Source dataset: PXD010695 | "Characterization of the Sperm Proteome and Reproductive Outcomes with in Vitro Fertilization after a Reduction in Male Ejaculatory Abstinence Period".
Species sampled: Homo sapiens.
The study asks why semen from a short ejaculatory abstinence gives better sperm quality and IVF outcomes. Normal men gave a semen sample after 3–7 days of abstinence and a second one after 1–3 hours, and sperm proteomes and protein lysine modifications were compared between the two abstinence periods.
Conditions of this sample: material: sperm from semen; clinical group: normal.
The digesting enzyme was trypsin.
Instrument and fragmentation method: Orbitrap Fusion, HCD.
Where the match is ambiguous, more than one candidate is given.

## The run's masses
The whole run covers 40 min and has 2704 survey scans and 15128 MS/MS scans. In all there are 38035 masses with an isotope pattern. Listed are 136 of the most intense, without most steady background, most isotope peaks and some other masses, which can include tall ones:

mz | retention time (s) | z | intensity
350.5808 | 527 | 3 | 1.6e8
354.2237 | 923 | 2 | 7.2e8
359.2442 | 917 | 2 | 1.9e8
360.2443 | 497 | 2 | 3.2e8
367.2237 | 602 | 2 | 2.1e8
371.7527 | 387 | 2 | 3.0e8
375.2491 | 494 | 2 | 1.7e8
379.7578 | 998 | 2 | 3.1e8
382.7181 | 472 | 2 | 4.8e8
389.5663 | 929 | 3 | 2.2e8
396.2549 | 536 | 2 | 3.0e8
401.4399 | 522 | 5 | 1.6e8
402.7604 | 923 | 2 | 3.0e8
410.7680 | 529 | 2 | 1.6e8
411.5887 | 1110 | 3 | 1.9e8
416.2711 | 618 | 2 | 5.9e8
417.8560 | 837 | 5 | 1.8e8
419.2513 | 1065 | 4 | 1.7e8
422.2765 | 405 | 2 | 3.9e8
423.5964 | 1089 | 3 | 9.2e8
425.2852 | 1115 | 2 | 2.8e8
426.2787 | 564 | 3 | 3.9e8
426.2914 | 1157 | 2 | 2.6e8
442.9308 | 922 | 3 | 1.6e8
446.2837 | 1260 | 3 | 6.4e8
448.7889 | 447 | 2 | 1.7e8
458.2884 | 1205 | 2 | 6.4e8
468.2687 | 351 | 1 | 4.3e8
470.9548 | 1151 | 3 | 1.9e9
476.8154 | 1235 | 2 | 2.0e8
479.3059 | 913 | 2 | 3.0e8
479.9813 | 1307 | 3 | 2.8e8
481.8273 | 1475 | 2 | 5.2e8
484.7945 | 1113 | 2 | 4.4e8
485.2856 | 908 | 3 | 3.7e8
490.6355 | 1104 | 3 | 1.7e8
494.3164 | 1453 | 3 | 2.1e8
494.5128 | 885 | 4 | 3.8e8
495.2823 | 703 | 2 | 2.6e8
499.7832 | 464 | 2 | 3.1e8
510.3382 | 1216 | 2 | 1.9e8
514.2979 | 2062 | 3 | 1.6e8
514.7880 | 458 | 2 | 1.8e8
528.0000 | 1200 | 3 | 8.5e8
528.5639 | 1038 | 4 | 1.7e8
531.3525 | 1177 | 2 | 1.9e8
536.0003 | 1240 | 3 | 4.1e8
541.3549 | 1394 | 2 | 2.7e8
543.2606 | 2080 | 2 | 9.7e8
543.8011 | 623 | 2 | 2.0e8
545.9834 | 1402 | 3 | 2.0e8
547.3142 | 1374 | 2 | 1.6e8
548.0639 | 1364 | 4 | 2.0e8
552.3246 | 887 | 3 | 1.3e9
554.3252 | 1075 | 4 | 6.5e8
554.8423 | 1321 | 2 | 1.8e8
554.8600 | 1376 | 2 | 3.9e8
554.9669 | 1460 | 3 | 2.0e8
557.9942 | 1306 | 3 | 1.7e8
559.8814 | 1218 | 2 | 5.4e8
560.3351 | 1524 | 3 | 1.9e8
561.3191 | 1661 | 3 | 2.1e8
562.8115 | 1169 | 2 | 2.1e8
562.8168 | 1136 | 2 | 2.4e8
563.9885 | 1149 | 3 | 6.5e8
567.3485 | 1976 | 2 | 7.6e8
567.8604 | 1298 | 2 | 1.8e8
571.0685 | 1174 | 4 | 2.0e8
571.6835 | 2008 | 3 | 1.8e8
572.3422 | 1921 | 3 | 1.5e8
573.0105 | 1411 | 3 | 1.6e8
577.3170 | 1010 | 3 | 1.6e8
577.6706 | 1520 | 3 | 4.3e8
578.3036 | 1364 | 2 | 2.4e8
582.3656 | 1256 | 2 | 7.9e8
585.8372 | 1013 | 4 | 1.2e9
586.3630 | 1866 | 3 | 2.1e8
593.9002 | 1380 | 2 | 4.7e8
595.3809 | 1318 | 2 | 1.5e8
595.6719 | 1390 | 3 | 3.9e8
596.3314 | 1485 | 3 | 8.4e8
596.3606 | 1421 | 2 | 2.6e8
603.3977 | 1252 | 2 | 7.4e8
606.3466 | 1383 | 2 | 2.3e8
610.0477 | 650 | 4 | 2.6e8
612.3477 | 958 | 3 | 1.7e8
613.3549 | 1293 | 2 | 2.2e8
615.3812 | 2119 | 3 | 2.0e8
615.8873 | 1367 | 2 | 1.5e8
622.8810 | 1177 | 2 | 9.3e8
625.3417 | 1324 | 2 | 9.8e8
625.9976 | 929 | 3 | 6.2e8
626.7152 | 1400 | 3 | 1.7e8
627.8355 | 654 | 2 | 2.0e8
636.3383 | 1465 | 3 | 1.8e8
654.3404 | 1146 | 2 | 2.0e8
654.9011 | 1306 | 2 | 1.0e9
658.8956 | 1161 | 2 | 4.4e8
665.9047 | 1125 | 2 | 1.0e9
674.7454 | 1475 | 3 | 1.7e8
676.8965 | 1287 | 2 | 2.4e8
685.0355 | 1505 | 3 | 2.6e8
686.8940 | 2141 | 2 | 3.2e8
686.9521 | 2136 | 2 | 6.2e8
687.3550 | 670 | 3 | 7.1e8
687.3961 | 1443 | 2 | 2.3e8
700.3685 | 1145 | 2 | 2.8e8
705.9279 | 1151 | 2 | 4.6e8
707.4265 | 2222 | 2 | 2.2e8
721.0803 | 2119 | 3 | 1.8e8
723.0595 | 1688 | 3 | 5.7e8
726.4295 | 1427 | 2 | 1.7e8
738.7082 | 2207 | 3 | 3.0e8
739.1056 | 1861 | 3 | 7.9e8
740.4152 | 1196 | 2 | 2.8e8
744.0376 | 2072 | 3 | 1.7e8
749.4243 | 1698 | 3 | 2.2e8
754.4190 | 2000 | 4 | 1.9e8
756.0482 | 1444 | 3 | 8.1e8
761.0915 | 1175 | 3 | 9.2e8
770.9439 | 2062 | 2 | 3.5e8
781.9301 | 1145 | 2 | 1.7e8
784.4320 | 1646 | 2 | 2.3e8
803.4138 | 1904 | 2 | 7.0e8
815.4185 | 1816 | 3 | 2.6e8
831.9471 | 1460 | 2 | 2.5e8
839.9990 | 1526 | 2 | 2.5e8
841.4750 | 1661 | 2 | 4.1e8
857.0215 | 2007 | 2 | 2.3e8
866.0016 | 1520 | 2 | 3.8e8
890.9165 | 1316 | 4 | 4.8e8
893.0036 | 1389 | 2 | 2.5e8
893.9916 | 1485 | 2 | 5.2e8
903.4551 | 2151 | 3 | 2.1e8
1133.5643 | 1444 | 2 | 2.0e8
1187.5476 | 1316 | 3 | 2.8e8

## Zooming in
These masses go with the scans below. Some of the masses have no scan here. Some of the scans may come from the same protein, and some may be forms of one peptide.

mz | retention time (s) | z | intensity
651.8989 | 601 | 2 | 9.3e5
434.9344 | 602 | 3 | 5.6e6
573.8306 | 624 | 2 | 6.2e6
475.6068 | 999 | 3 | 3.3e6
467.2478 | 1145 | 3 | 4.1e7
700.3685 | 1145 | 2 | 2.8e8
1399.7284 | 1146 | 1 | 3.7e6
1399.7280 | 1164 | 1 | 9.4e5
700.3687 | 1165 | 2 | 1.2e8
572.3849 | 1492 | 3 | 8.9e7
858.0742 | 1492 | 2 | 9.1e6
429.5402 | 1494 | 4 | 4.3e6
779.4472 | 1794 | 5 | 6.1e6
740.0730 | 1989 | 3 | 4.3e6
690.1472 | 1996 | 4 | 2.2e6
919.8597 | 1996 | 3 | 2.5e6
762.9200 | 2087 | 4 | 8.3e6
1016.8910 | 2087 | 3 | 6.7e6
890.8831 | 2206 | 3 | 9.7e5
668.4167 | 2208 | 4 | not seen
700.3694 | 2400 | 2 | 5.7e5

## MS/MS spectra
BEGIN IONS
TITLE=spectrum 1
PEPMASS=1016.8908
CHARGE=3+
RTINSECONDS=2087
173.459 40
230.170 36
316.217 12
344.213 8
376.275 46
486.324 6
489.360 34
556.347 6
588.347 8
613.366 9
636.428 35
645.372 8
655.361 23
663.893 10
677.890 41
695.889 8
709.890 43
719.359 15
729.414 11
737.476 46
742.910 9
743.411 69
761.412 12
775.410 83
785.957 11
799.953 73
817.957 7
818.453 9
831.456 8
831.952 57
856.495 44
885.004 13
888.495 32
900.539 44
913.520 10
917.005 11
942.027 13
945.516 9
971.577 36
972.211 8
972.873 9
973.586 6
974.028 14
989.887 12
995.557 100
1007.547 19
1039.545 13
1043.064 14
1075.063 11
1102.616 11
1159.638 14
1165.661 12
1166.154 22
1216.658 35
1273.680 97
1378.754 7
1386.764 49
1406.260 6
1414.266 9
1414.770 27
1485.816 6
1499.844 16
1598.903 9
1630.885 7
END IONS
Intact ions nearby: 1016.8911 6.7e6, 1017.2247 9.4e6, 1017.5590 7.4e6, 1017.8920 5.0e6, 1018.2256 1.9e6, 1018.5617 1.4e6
Likeliest peptide: (tmt)-NM(ox)LDK(tmt)VNEMIIGGGMAYTFLK(tmt) 0.99
Peak identities: 230.170 (cleaved tag), 316.217 (a1), 344.213 (b1), 376.275 (y1), 489.360 (y2), 588.347 (b6++), 636.428 (y3), 645.372 (b7++), 655.361 (b4-CH4SO), 709.890 (b8++), 719.359 (b4), 737.476 (y4), 775.410 (b9++), 831.952 (b10++), 888.495 (b11++), 900.539 (y5), 917.005 (b12++), 945.516 (b13++), 971.577 (y6), 974.028 (b14++), 995.557 (precursor-CH4SO+++), 1039.545 (b15++), 1075.063 (b16++), 1102.616 (y7), 1159.638 (y8), 1165.661 (y17++), 1166.154 (y17++ M+1), 1216.658 (y9), 1273.680 (y10), 1386.764 (y11), 1485.816 (b9-CH4SO), 1499.844 (y12), 1598.903 (b10-CH4SO), 1630.885 (y13)

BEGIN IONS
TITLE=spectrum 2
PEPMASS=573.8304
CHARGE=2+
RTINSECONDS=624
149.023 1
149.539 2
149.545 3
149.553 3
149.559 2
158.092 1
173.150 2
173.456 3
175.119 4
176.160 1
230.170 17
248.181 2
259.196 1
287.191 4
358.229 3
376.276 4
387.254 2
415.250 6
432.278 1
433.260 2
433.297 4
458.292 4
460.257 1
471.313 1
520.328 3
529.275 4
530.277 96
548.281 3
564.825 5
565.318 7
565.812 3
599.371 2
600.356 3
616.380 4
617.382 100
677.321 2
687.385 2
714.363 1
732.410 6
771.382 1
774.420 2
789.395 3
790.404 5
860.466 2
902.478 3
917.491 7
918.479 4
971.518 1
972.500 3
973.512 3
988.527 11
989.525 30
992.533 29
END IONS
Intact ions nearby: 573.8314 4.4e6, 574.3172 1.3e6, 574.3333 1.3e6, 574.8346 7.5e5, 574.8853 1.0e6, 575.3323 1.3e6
Likeliest peptide: (tmt)-GQDPSGK(tmt) 0.99
Peak identities: 230.170 (cleaved tag), 259.196 (a1), 287.191 (b1), 376.276 (y1), 387.254 (a2), 415.250 (b2), 433.297 (y2), 520.328 (y3), 530.277 (b3), 564.825 (precursor-H2O++), 565.318 (precursor-NH3++), 599.371 (y4-H2O), 600.356 (y4-NH3), 617.382 (y4), 714.363 (b5), 732.410 (y5), 771.382 (b6), 860.466 (y6)

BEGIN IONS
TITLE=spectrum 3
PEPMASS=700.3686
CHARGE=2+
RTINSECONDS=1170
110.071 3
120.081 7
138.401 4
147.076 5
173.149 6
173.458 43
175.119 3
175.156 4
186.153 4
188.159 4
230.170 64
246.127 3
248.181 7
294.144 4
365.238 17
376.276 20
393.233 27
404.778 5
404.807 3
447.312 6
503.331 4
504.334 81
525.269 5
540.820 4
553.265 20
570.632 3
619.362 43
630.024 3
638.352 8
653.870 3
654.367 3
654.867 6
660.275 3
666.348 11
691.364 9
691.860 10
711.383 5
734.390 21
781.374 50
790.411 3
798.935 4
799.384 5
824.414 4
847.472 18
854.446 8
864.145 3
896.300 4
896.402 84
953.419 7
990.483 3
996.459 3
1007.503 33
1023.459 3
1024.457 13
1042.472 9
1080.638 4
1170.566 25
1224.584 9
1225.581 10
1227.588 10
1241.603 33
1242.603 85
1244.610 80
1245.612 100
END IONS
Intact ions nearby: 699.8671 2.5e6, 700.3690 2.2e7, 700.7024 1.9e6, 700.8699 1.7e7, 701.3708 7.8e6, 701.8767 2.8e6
Likeliest peptide: (tmt)-YC(cam)LDN(deam)GAK(tmt) 0.99
Peak identities: 230.170 (cleaved tag), 365.238 (a1), 376.276 (y1), 393.233 (b1), 447.312 (y2), 504.334 (y3), 525.269 (a2), 553.265 (b2), 619.362 (y4), 638.352 (a3), 666.348 (b3), 691.364 (precursor-H2O++), 691.860 (precursor-NH3++), 734.390 (y5), 781.374 (b4), 847.472 (y6), 896.402 (b5), 953.419 (b6), 990.483 (y7-NH3), 996.459 (a7), 1007.503 (y7), 1024.457 (b7)

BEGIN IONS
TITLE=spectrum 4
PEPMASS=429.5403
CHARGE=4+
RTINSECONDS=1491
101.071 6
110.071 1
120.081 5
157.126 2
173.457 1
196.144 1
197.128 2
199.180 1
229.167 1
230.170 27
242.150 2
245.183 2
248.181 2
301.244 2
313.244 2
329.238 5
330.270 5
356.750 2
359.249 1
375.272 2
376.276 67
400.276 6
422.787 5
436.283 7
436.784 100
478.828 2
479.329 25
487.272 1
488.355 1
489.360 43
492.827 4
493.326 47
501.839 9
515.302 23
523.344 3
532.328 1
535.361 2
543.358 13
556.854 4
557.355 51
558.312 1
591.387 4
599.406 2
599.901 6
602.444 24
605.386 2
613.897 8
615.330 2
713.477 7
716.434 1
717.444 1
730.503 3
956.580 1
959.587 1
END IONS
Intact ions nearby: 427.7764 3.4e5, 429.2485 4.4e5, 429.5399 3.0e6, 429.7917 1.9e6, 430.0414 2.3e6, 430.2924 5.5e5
Likeliest peptide: (tmt)-VADK(tmt)IQLIK(tmt) 0.99
Peak identities: 101.071 (imm(Q)), 230.170 (cleaved tag), 242.150 (internal-IQ), 245.183 (y2++), 301.244 (a1), 329.238 (b1), 359.249 (y1-NH3), 376.276 (y1), 400.276 (b2), 436.784 (b4++), 489.360 (y2), 493.326 (b5++), 515.302 (b3), 557.355 (b6++), 599.406 (internal-K(tmt)IQ), 602.444 (y3), 605.386 (b7-NH3++), 613.897 (b7++), 713.477 (y4-NH3), 730.503 (y4)

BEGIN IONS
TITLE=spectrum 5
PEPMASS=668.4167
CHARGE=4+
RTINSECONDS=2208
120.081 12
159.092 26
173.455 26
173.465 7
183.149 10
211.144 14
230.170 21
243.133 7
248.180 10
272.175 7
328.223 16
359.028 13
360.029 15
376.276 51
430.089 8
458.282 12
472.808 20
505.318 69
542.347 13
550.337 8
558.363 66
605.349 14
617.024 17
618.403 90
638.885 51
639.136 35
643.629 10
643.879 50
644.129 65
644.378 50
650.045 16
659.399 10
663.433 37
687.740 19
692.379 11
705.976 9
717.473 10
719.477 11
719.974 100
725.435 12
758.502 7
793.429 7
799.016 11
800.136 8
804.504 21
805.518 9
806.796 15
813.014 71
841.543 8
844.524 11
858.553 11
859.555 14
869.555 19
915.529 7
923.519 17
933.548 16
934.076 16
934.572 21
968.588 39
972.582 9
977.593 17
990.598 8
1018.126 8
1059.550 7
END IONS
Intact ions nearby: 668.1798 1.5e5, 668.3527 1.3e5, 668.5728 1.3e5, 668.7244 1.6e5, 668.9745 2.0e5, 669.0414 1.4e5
Likeliest peptide: (tmt)-LSTQVK(tmt)PLIWIESVIEK(tmt) 0.99
Peak identities: 159.092 (imm(W)), 183.149 (internal-PL-CO), 211.144 (internal-PL), 230.170 (cleaved tag), 243.133 (internal-IE), 376.276 (y1), 505.318 (y2), 558.363 (b6++), 618.403 (y3), 659.399 (b4), 663.433 (b8++), 717.473 (y4), 719.974 (b9++), 804.504 (y5), 813.014 (b10++), 869.555 (b11++), 915.529 (y6-H2O), 933.548 (y6), 934.076 (b12++), 934.572 (b12++ M+1), 968.588 (b13-H2O++), 977.593 (b13++), 1018.126 (b14-H2O++)

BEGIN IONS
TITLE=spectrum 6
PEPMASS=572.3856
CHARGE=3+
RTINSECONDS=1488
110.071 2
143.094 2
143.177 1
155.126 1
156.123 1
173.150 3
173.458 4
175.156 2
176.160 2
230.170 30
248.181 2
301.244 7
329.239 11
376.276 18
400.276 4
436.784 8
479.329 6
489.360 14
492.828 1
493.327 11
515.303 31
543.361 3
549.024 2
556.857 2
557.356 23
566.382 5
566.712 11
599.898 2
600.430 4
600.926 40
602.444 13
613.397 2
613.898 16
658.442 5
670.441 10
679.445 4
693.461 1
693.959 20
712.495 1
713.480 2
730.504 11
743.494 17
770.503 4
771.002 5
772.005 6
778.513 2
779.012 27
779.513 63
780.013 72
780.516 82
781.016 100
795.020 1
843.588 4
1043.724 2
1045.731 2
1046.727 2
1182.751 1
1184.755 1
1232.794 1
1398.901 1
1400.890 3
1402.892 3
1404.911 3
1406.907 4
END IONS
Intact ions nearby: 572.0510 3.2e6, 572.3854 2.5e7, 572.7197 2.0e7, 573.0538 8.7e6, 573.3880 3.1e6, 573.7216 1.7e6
Same neutral mass as scan 4, at another charge and at about the same time. Recurring here: that scan's b4++, b5++, b6++, b7++, y1, y2, y3 and y4.
Likeliest peptide: (tmt)-VADK(tmt)IQLIK(tmt) 0.99
Peak identities: 230.170 (cleaved tag), 301.244 (a1), 329.239 (b1), 376.276 (y1), 400.276 (b2), 436.784 (b4++), 489.360 (y2), 493.327 (b5++), 515.303 (b3), 557.356 (b6++), 566.382 (precursor-H2O+++), 566.712 (precursor-NH3+++), 600.926 (y6++), 602.444 (y3), 613.898 (b7++), 658.442 (y7++), 670.441 (b8++), 693.959 (y8++), 712.495 (y4-H2O), 713.480 (y4-NH3), 730.504 (y4), 843.588 (y5)

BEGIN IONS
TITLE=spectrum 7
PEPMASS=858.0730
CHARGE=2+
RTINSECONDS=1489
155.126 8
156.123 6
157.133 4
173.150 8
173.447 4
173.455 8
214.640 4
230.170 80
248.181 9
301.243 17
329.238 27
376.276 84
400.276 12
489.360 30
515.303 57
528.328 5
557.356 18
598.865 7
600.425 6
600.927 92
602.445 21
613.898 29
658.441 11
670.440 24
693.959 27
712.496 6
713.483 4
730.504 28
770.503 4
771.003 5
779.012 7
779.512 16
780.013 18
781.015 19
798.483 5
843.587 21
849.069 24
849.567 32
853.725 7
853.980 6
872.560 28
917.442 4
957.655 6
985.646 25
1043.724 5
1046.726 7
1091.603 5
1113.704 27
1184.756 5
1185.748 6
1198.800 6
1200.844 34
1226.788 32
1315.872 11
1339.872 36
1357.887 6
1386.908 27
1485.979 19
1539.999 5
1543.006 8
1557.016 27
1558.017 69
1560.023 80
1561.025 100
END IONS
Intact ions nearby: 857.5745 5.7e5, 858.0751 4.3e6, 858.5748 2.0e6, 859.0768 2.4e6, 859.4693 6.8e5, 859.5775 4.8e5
The same neutral mass as scan 4, at another charge and at about the same time. The peaks in common include that scan's b2, b3, b6++, b7++, y1, y2, y3 and y4.
Likeliest peptide: (tmt)-VADK(tmt)IQLIK(tmt) 0.99
Peak identities: 230.170 (cleaved tag), 301.243 (a1), 329.238 (b1), 376.276 (y1), 400.276 (b2), 489.360 (y2), 515.303 (b3), 557.356 (b6++), 600.927 (y6++), 602.445 (y3), 613.898 (b7++), 658.441 (y7++), 670.440 (b8++), 693.959 (y8++), 712.496 (y4-H2O), 713.483 (y4-NH3), 730.504 (y4), 843.587 (y5), 849.069 (precursor-H2O++), 849.567 (precursor-NH3++), 872.560 (b4), 957.655 (a5), 985.646 (b5), 1113.704 (b6), 1198.800 (a7), 1200.844 (y6), 1226.788 (b7), 1315.872 (y7), 1339.872 (b8), 1386.908 (y8)

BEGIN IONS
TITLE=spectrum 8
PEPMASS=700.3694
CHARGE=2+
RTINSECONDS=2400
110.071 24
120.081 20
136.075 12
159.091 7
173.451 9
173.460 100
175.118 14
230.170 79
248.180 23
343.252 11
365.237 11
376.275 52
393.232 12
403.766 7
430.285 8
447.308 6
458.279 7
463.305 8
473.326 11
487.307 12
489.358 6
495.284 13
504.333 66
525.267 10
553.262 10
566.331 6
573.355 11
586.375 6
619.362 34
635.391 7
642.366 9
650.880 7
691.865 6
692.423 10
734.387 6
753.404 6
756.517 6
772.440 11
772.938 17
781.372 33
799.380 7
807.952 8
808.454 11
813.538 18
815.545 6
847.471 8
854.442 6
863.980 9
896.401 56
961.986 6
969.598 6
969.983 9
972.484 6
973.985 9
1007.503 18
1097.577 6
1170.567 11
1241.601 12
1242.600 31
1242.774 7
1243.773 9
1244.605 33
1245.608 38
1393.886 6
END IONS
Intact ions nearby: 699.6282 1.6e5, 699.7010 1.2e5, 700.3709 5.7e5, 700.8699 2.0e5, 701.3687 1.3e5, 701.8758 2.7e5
Same precursor as scan 3, but 21 min later. Shared peaks include scan 3's b5, y1, y2, y3, y4, y5, y6 and y7.
Likeliest peptide: (tmt)-YC(cam)LDN(deam)GAK(tmt) 0.99
Peak identities: 136.075 (imm(Y)), 230.170 (cleaved tag), 365.237 (a1), 376.275 (y1), 393.232 (b1), 430.285 (y2-NH3), 447.308 (y2), 487.307 (y3-NH3), 504.333 (y3), 525.267 (a2), 553.262 (b2), 619.362 (y4), 734.387 (y5), 781.372 (b4), 847.471 (y6), 896.401 (b5), 1007.503 (y7)

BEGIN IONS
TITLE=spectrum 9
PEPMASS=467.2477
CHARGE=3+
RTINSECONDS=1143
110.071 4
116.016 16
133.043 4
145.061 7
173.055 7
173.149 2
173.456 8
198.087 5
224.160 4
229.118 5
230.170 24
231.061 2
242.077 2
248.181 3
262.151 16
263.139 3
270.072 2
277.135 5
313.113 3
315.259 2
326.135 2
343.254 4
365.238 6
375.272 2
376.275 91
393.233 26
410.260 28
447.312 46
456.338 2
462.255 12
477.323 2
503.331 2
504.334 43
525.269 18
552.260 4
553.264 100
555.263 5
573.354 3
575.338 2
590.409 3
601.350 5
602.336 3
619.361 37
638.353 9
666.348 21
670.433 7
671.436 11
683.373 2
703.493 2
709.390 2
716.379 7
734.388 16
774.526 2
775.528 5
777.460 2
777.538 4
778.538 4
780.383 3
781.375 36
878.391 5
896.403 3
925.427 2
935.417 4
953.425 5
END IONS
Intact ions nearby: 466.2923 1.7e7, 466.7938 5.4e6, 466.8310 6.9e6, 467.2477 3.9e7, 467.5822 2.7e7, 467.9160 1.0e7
Same neutral mass as scan 3, in a different charge state and at about the same time. Recurring here: that scan's b4, b5, b6, y1, y2, y3, y4 and y5.
Likeliest peptide: (tmt)-YC(cam)LDN(deam)GAK(tmt) 0.99
Peak identities: 133.043 (imm(C(cam))), 145.061 (internal-N(deam)G-CO), 173.055 (internal-N(deam)G), 224.160 (y2++), 229.118 (internal-LD), 230.170 (cleaved tag), 231.061 (internal-DN(deam)), 365.238 (a1), 376.275 (y1), 393.233 (b1), 447.312 (y2), 504.334 (y3), 525.269 (a2), 553.264 (b2), 601.350 (y4-H2O), 602.336 (y4-NH3), 619.361 (y4), 638.353 (a3), 666.348 (b3), 716.379 (y5-H2O), 734.388 (y5), 781.375 (b4), 878.391 (b5-H2O), 896.403 (b5), 925.427 (a6), 935.417 (b6-H2O), 953.425 (b6)

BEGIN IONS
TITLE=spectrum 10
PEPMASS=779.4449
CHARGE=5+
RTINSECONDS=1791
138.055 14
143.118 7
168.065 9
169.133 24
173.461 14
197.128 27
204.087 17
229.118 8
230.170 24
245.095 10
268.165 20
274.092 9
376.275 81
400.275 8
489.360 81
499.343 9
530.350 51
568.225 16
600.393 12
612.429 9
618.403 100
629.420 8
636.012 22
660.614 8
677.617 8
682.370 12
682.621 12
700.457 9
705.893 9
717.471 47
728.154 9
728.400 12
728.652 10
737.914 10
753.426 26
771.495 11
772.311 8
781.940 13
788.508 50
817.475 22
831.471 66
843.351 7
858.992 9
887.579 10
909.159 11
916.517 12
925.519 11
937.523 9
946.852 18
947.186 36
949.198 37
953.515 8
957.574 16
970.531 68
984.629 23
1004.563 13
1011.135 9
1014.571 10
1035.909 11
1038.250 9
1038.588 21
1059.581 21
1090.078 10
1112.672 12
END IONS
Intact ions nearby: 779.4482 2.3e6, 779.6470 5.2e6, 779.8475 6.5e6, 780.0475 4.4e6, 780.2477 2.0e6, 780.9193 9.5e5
Likeliest peptide: (tmt)-AVVLMSHLGRPDGVPM(ox)PDK(tmt)YSLAPVAVELK(tmt) 0.99
Peak identities: 169.133 (internal-VP-CO), 197.128 (internal-VP), 229.118 (internal-VE), 230.170 (cleaved tag), 245.095 (internal-PM(ox)), 268.165 (internal-APV), 376.275 (y1), 400.275 (b2), 489.360 (y2), 499.343 (b3), 600.393 (y3-H2O), 612.429 (b4), 618.403 (y3), 636.012 (b16+++), 717.471 (y4), 753.426 (b12++), 781.940 (b13++), 788.508 (y5), 831.471 (b14++), 887.579 (y6), 909.159 (b21+++), 946.852 (b22+++), 947.186 (b22+++ M+1), 953.515 (b16++), 970.531 (b23+++), 984.629 (y7), 1035.909 (b25+++), 1059.581 (b26+++)

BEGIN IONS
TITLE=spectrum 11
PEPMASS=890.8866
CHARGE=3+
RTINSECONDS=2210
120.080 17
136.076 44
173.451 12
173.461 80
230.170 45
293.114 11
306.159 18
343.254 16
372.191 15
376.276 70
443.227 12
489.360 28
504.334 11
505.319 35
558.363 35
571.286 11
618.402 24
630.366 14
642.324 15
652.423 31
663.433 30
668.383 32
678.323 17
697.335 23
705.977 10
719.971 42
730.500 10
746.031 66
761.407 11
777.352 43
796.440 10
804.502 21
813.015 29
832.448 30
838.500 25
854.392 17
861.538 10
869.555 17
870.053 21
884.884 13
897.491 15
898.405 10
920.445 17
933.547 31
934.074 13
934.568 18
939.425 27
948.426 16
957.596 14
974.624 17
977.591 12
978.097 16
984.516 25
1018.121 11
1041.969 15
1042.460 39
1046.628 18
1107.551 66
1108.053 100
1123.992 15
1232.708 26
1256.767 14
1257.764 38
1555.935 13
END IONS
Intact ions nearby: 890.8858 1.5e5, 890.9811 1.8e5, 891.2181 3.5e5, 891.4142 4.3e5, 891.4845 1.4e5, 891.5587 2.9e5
Same neutral mass as scan 5, in a different charge state and at about the same time. The peaks in common include scan 5's b11++, b12++, b13++, y1, y2, y3, y5 and y6.
Likeliest peptide: (tmt)-LSTQVK(tmt)PLIWIESVIEK(tmt) 0.99
Peak identities: 230.170 (cleaved tag), 343.254 (b1), 376.276 (y1), 505.319 (y2), 558.363 (b6++), 618.402 (y3), 663.433 (b8++), 719.971 (b9++), 804.502 (y5), 813.015 (b10++), 869.555 (b11++), 870.053 (b11++ M+1), 884.884 (precursor-H2O+++), 933.547 (y6), 934.074 (b12++), 934.568 (b12++ M+1), 977.591 (b13++), 978.097 (b13++ M+1), 1018.121 (b14-H2O++), 1046.628 (y7), 1232.708 (y8), 1555.935 (y11)
Probable second peptide in the scan: (tmt)-GK(tmt)DTC(cam)EEDC(cam)PGSTMGYMAQSTQYEK(tmt), charge 4, m/z 890.91; its peaks: 668.383 (y3), 796.440 (y4), 897.491 (y5), 984.516 (y6)

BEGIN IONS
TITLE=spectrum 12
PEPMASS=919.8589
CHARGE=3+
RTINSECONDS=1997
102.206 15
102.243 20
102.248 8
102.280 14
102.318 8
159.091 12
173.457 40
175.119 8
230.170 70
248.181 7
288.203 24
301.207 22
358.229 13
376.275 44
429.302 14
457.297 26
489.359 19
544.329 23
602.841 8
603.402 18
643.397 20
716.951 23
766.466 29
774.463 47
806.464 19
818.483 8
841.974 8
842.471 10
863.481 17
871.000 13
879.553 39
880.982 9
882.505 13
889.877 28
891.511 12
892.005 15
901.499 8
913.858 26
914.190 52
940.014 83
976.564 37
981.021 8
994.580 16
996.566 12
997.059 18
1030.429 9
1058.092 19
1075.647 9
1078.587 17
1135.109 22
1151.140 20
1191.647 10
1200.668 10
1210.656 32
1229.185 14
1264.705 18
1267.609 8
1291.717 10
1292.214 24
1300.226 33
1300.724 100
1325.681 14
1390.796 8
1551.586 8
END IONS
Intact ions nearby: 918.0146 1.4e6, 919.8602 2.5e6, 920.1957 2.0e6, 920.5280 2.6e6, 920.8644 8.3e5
Likeliest peptide: (tmt)-AGVSVYGIVK(tmt)DSEDIYNLK(tmt) 0.99
Peak identities: 230.170 (cleaved tag), 301.207 (b1), 358.229 (b2), 376.275 (y1), 429.302 (a3), 457.297 (b3), 489.359 (y2), 544.329 (b4), 603.402 (y3), 643.397 (b5), 716.951 (b10++), 766.466 (y4), 774.463 (b11++), 806.464 (b6), 841.974 (y10++), 842.471 (y10++ M+1), 863.481 (b7), 879.553 (y5), 882.505 (b13++), 891.511 (y11++), 892.005 (y11++ M+1), 913.858 (precursor-H2O+++), 914.190 (precursor-NH3+++), 940.014 (b14++), 976.564 (b8), 994.580 (y6), 996.566 (b15++), 1058.092 (y14++), 1135.109 (b17++), 1151.140 (y16++), 1191.647 (b18++), 1200.668 (y17++), 1210.656 (y8), 1229.185 (y18++), 1325.681 (y9)

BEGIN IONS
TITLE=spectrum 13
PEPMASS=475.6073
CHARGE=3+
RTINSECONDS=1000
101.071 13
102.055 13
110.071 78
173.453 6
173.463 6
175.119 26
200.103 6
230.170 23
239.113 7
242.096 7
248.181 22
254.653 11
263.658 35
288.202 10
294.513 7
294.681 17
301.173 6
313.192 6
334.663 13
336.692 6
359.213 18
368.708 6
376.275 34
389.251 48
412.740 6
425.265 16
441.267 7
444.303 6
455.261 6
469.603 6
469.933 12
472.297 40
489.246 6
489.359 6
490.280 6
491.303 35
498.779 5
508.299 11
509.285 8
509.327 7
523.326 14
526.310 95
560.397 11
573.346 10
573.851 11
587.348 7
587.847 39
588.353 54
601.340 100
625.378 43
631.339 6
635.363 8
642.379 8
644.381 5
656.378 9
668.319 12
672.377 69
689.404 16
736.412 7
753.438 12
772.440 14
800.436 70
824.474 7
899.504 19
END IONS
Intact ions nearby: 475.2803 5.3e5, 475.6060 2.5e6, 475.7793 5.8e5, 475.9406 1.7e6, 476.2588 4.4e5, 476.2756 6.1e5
Likeliest peptide: (tmt)-ELEAQVHTIR 0.99
Peak identities: 101.071 (imm(Q)), 102.055 (imm(E)), 110.071 (imm(H)), 175.119 (y1), 200.103 (internal-AQ), 230.170 (cleaved tag), 239.113 (internal-HT), 254.653 (y4-H2O++), 263.658 (y4++), 288.202 (y2), 313.192 (y5++), 359.213 (b1), 368.708 (y6-NH3++), 389.251 (y3), 412.740 (y7++), 444.303 (a2), 469.603 (precursor-H2O+++), 469.933 (precursor-NH3+++), 472.297 (b2), 508.299 (y4-H2O), 509.285 (y4-NH3), 526.310 (y4), 573.346 (a3), 601.340 (b3), 625.378 (y5), 644.381 (a4), 672.377 (b4), 736.412 (y6-NH3), 753.438 (y6), 772.440 (a5), 800.436 (b5), 824.474 (y7), 899.504 (b6)

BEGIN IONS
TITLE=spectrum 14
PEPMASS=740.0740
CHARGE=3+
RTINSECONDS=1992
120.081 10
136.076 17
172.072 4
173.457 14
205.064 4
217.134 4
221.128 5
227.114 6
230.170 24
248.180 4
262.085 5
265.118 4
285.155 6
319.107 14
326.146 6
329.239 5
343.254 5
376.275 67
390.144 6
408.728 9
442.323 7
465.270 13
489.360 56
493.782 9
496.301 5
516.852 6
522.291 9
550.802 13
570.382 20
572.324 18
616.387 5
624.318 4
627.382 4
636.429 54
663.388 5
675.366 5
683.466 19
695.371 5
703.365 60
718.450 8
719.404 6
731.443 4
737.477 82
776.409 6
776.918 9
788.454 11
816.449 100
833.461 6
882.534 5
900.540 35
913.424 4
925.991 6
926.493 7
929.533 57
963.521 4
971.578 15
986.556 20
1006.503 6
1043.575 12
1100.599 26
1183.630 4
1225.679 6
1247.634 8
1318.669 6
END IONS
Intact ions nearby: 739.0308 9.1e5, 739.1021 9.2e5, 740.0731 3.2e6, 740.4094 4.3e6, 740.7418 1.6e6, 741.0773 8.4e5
Relative to scan 1, this peptide measures about 830.45 Da lighter. Recurring here: that scan's y1, y2, y3, y4, y5 and y6.
Likeliest peptide: (tmt)-VNEMIIGGGM(ox)AYTFLK(tmt) 0.99
Peak identities: 120.081 (imm(F)), 136.076 (imm(Y)), 172.072 (internal-GGG), 205.064 (internal-GM(ox)), 230.170 (cleaved tag), 262.085 (internal-GGM(ox)), 265.118 (internal-YT), 285.155 (internal-IGGG), 319.107 (internal-GGGM(ox)), 329.239 (b1), 376.275 (y1), 489.360 (y2), 550.802 (y7-H2O++), 572.324 (b3), 636.429 (y3), 675.366 (a4), 703.365 (b4), 737.477 (y4), 788.454 (a5), 816.449 (b5), 882.534 (y5-H2O), 900.540 (y5), 929.533 (b6), 971.578 (y6), 986.556 (b7), 1043.575 (b8), 1100.599 (b9), 1183.630 (b10-CH4SO), 1225.679 (y10-CH4SO), 1247.634 (b10), 1318.669 (b11)

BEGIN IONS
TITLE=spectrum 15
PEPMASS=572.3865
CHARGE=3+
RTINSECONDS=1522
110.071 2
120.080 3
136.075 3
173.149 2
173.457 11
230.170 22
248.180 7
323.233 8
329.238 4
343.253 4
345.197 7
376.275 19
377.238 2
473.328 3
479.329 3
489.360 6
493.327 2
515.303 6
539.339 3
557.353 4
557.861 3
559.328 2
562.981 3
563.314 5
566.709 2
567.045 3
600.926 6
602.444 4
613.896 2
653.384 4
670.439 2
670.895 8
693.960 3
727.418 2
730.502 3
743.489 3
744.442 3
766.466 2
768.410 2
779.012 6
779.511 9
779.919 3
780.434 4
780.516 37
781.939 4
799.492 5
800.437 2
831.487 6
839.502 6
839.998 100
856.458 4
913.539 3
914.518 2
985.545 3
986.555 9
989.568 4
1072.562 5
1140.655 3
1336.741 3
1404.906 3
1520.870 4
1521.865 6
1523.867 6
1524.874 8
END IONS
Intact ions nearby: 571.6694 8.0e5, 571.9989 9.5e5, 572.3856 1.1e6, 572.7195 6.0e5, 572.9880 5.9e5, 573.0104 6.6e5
Same precursor as scan 6. Recurring here: that scan's b7++, b8++, y1, y2, y3, y4, y6++ and y8++.
Likeliest peptide: (tmt)-VADK(tmt)IQLIK(tmt) 0.90
Peak identities: 230.170 (cleaved tag), 329.238 (b1), 376.275 (y1), 489.360 (y2), 493.327 (b5++), 515.303 (b3), 557.353 (b6++), 566.709 (precursor-NH3+++), 567.045 (precursor-NH3+++ M+1), 600.926 (y6++), 602.444 (y3), 613.896 (b7++), 670.439 (b8++), 693.960 (y8++), 730.502 (y4)

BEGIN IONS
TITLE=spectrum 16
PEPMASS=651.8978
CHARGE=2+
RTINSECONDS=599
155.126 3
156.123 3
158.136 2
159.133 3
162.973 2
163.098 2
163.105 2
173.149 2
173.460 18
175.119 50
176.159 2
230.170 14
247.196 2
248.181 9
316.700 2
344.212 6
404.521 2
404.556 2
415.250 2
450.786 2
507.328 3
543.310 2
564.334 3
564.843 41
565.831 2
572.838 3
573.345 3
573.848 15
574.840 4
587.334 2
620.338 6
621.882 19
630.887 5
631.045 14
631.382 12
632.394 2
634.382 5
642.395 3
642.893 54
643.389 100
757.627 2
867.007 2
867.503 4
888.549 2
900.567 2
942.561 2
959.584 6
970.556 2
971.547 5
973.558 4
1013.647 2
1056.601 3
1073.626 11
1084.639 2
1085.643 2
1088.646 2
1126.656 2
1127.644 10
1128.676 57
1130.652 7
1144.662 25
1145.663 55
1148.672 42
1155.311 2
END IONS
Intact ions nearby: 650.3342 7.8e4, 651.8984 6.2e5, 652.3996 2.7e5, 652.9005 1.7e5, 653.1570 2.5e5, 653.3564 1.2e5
Likeliest peptide: (tmt)-NAQK(tmt)IDR 0.99
Peak identities: 175.119 (y1), 230.170 (cleaved tag), 344.212 (b1), 415.250 (b2), 450.786 (b4++), 507.328 (b5++), 543.310 (b3), 564.843 (b6++), 642.893 (precursor-H2O++), 643.389 (precursor-NH3++), 888.549 (y5), 900.567 (b4), 942.561 (y6-NH3), 959.584 (y6), 1013.647 (b5), 1128.676 (b6)

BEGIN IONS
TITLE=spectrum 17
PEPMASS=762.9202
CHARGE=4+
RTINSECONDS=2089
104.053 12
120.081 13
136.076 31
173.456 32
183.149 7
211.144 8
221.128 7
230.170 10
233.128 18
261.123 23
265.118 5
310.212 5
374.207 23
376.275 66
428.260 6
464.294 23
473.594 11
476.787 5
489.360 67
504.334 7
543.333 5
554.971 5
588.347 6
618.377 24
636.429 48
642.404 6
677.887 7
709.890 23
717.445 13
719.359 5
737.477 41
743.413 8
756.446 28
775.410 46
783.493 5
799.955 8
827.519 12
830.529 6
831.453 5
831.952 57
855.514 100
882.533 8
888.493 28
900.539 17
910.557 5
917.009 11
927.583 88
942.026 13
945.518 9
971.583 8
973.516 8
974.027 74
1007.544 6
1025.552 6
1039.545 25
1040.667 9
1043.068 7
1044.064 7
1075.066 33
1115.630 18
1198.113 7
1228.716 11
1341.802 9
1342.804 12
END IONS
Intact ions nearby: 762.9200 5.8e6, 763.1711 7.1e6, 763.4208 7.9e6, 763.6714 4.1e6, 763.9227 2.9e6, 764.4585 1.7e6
The same neutral mass as scan 1, at another charge and at about the same time. Shared peaks include that scan's b15++, b16++, y1, y2, y3, y4, y5 and y6.
Likeliest peptide: (tmt)-NM(ox)LDK(tmt)VNEMIIGGGMAYTFLK(tmt) 0.99
Peak identities: 104.053 (imm(M)), 120.081 (imm(F)), 136.076 (imm(Y)), 230.170 (cleaved tag), 265.118 (internal-YT), 376.275 (y1), 489.360 (y2), 588.347 (b6++), 636.429 (y3), 709.890 (b8++), 719.359 (b4), 737.477 (y4), 775.410 (b9++), 831.952 (b10++), 882.533 (y5-H2O), 888.493 (b11++), 900.539 (y5), 917.009 (b12++), 945.518 (b13++), 971.583 (y6), 974.027 (b14++), 1039.545 (b15++), 1075.066 (b16++), 1198.113 (b18-H2O++)

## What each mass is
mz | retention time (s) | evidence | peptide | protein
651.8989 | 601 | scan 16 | (tmt)-NAQK(tmt)IDR | CMBL
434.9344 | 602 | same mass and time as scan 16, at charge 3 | (tmt)-NAQK(tmt)IDR | CMBL
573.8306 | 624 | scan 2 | (tmt)-GQDPSGK(tmt) | PGK2
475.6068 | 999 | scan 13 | (tmt)-ELEAQVHTIR | GOLGA6L1 (or a close relative)
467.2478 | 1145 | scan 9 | (tmt)-YC(cam)LDN(deam)GAK(tmt) | PGK2
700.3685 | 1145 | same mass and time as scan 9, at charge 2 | (tmt)-YC(cam)LDN(deam)GAK(tmt) | PGK2
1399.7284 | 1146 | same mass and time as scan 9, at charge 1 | (tmt)-YC(cam)LDN(deam)GAK(tmt) | PGK2
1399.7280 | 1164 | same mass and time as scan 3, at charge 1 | (tmt)-YC(cam)LDN(deam)GAK(tmt) | PGK2
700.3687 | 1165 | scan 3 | (tmt)-YC(cam)LDN(deam)GAK(tmt) | PGK2
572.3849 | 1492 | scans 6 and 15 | (tmt)-VADK(tmt)IQLIK(tmt) | PGK2
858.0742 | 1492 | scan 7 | (tmt)-VADK(tmt)IQLIK(tmt) | PGK2
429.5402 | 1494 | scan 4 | (tmt)-VADK(tmt)IQLIK(tmt) | PGK2
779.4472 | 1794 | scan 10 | (tmt)-AVVLMSHLGRPDGVPM(ox)PDK(tmt)YSLAPVAVELK(tmt) | PGK2
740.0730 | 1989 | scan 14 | (tmt)-VNEMIIGGGM(ox)AYTFLK(tmt) | PGK2
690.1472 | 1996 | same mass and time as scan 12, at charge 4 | (tmt)-AGVSVYGIVK(tmt)DSEDIYNLK(tmt) | CMBL
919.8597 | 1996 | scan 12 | (tmt)-AGVSVYGIVK(tmt)DSEDIYNLK(tmt) | CMBL
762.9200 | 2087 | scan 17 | (tmt)-NM(ox)LDK(tmt)VNEMIIGGGMAYTFLK(tmt) | PGK2
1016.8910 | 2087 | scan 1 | (tmt)-NM(ox)LDK(tmt)VNEMIIGGGMAYTFLK(tmt) | PGK2
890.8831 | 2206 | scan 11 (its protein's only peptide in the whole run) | (tmt)-LSTQVK(tmt)PLIWIESVIEK(tmt) | AP1M2 (rests on one peptide)
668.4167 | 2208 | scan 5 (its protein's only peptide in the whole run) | (tmt)-LSTQVK(tmt)PLIWIESVIEK(tmt) | AP1M2 (rests on one peptide)
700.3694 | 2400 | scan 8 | (tmt)-YC(cam)LDN(deam)GAK(tmt) | PGK2

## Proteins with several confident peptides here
- Scans 1, 2, 3, 4, 6, 7, 8, 9, 10, 14, 15 and 17: 6 peptides of Phosphoglycerate kinase 2 (PGK2, P07205). These scans cover residues 49-86, 132-138 and 217-246 of its 417 residues.
- Scans 12 and 16: 2 peptides of Carboxymethylenebutenolidase homolog (CMBL, Q96DG6). These scans cover residues 102-108 and 150-168 of its 245 residues.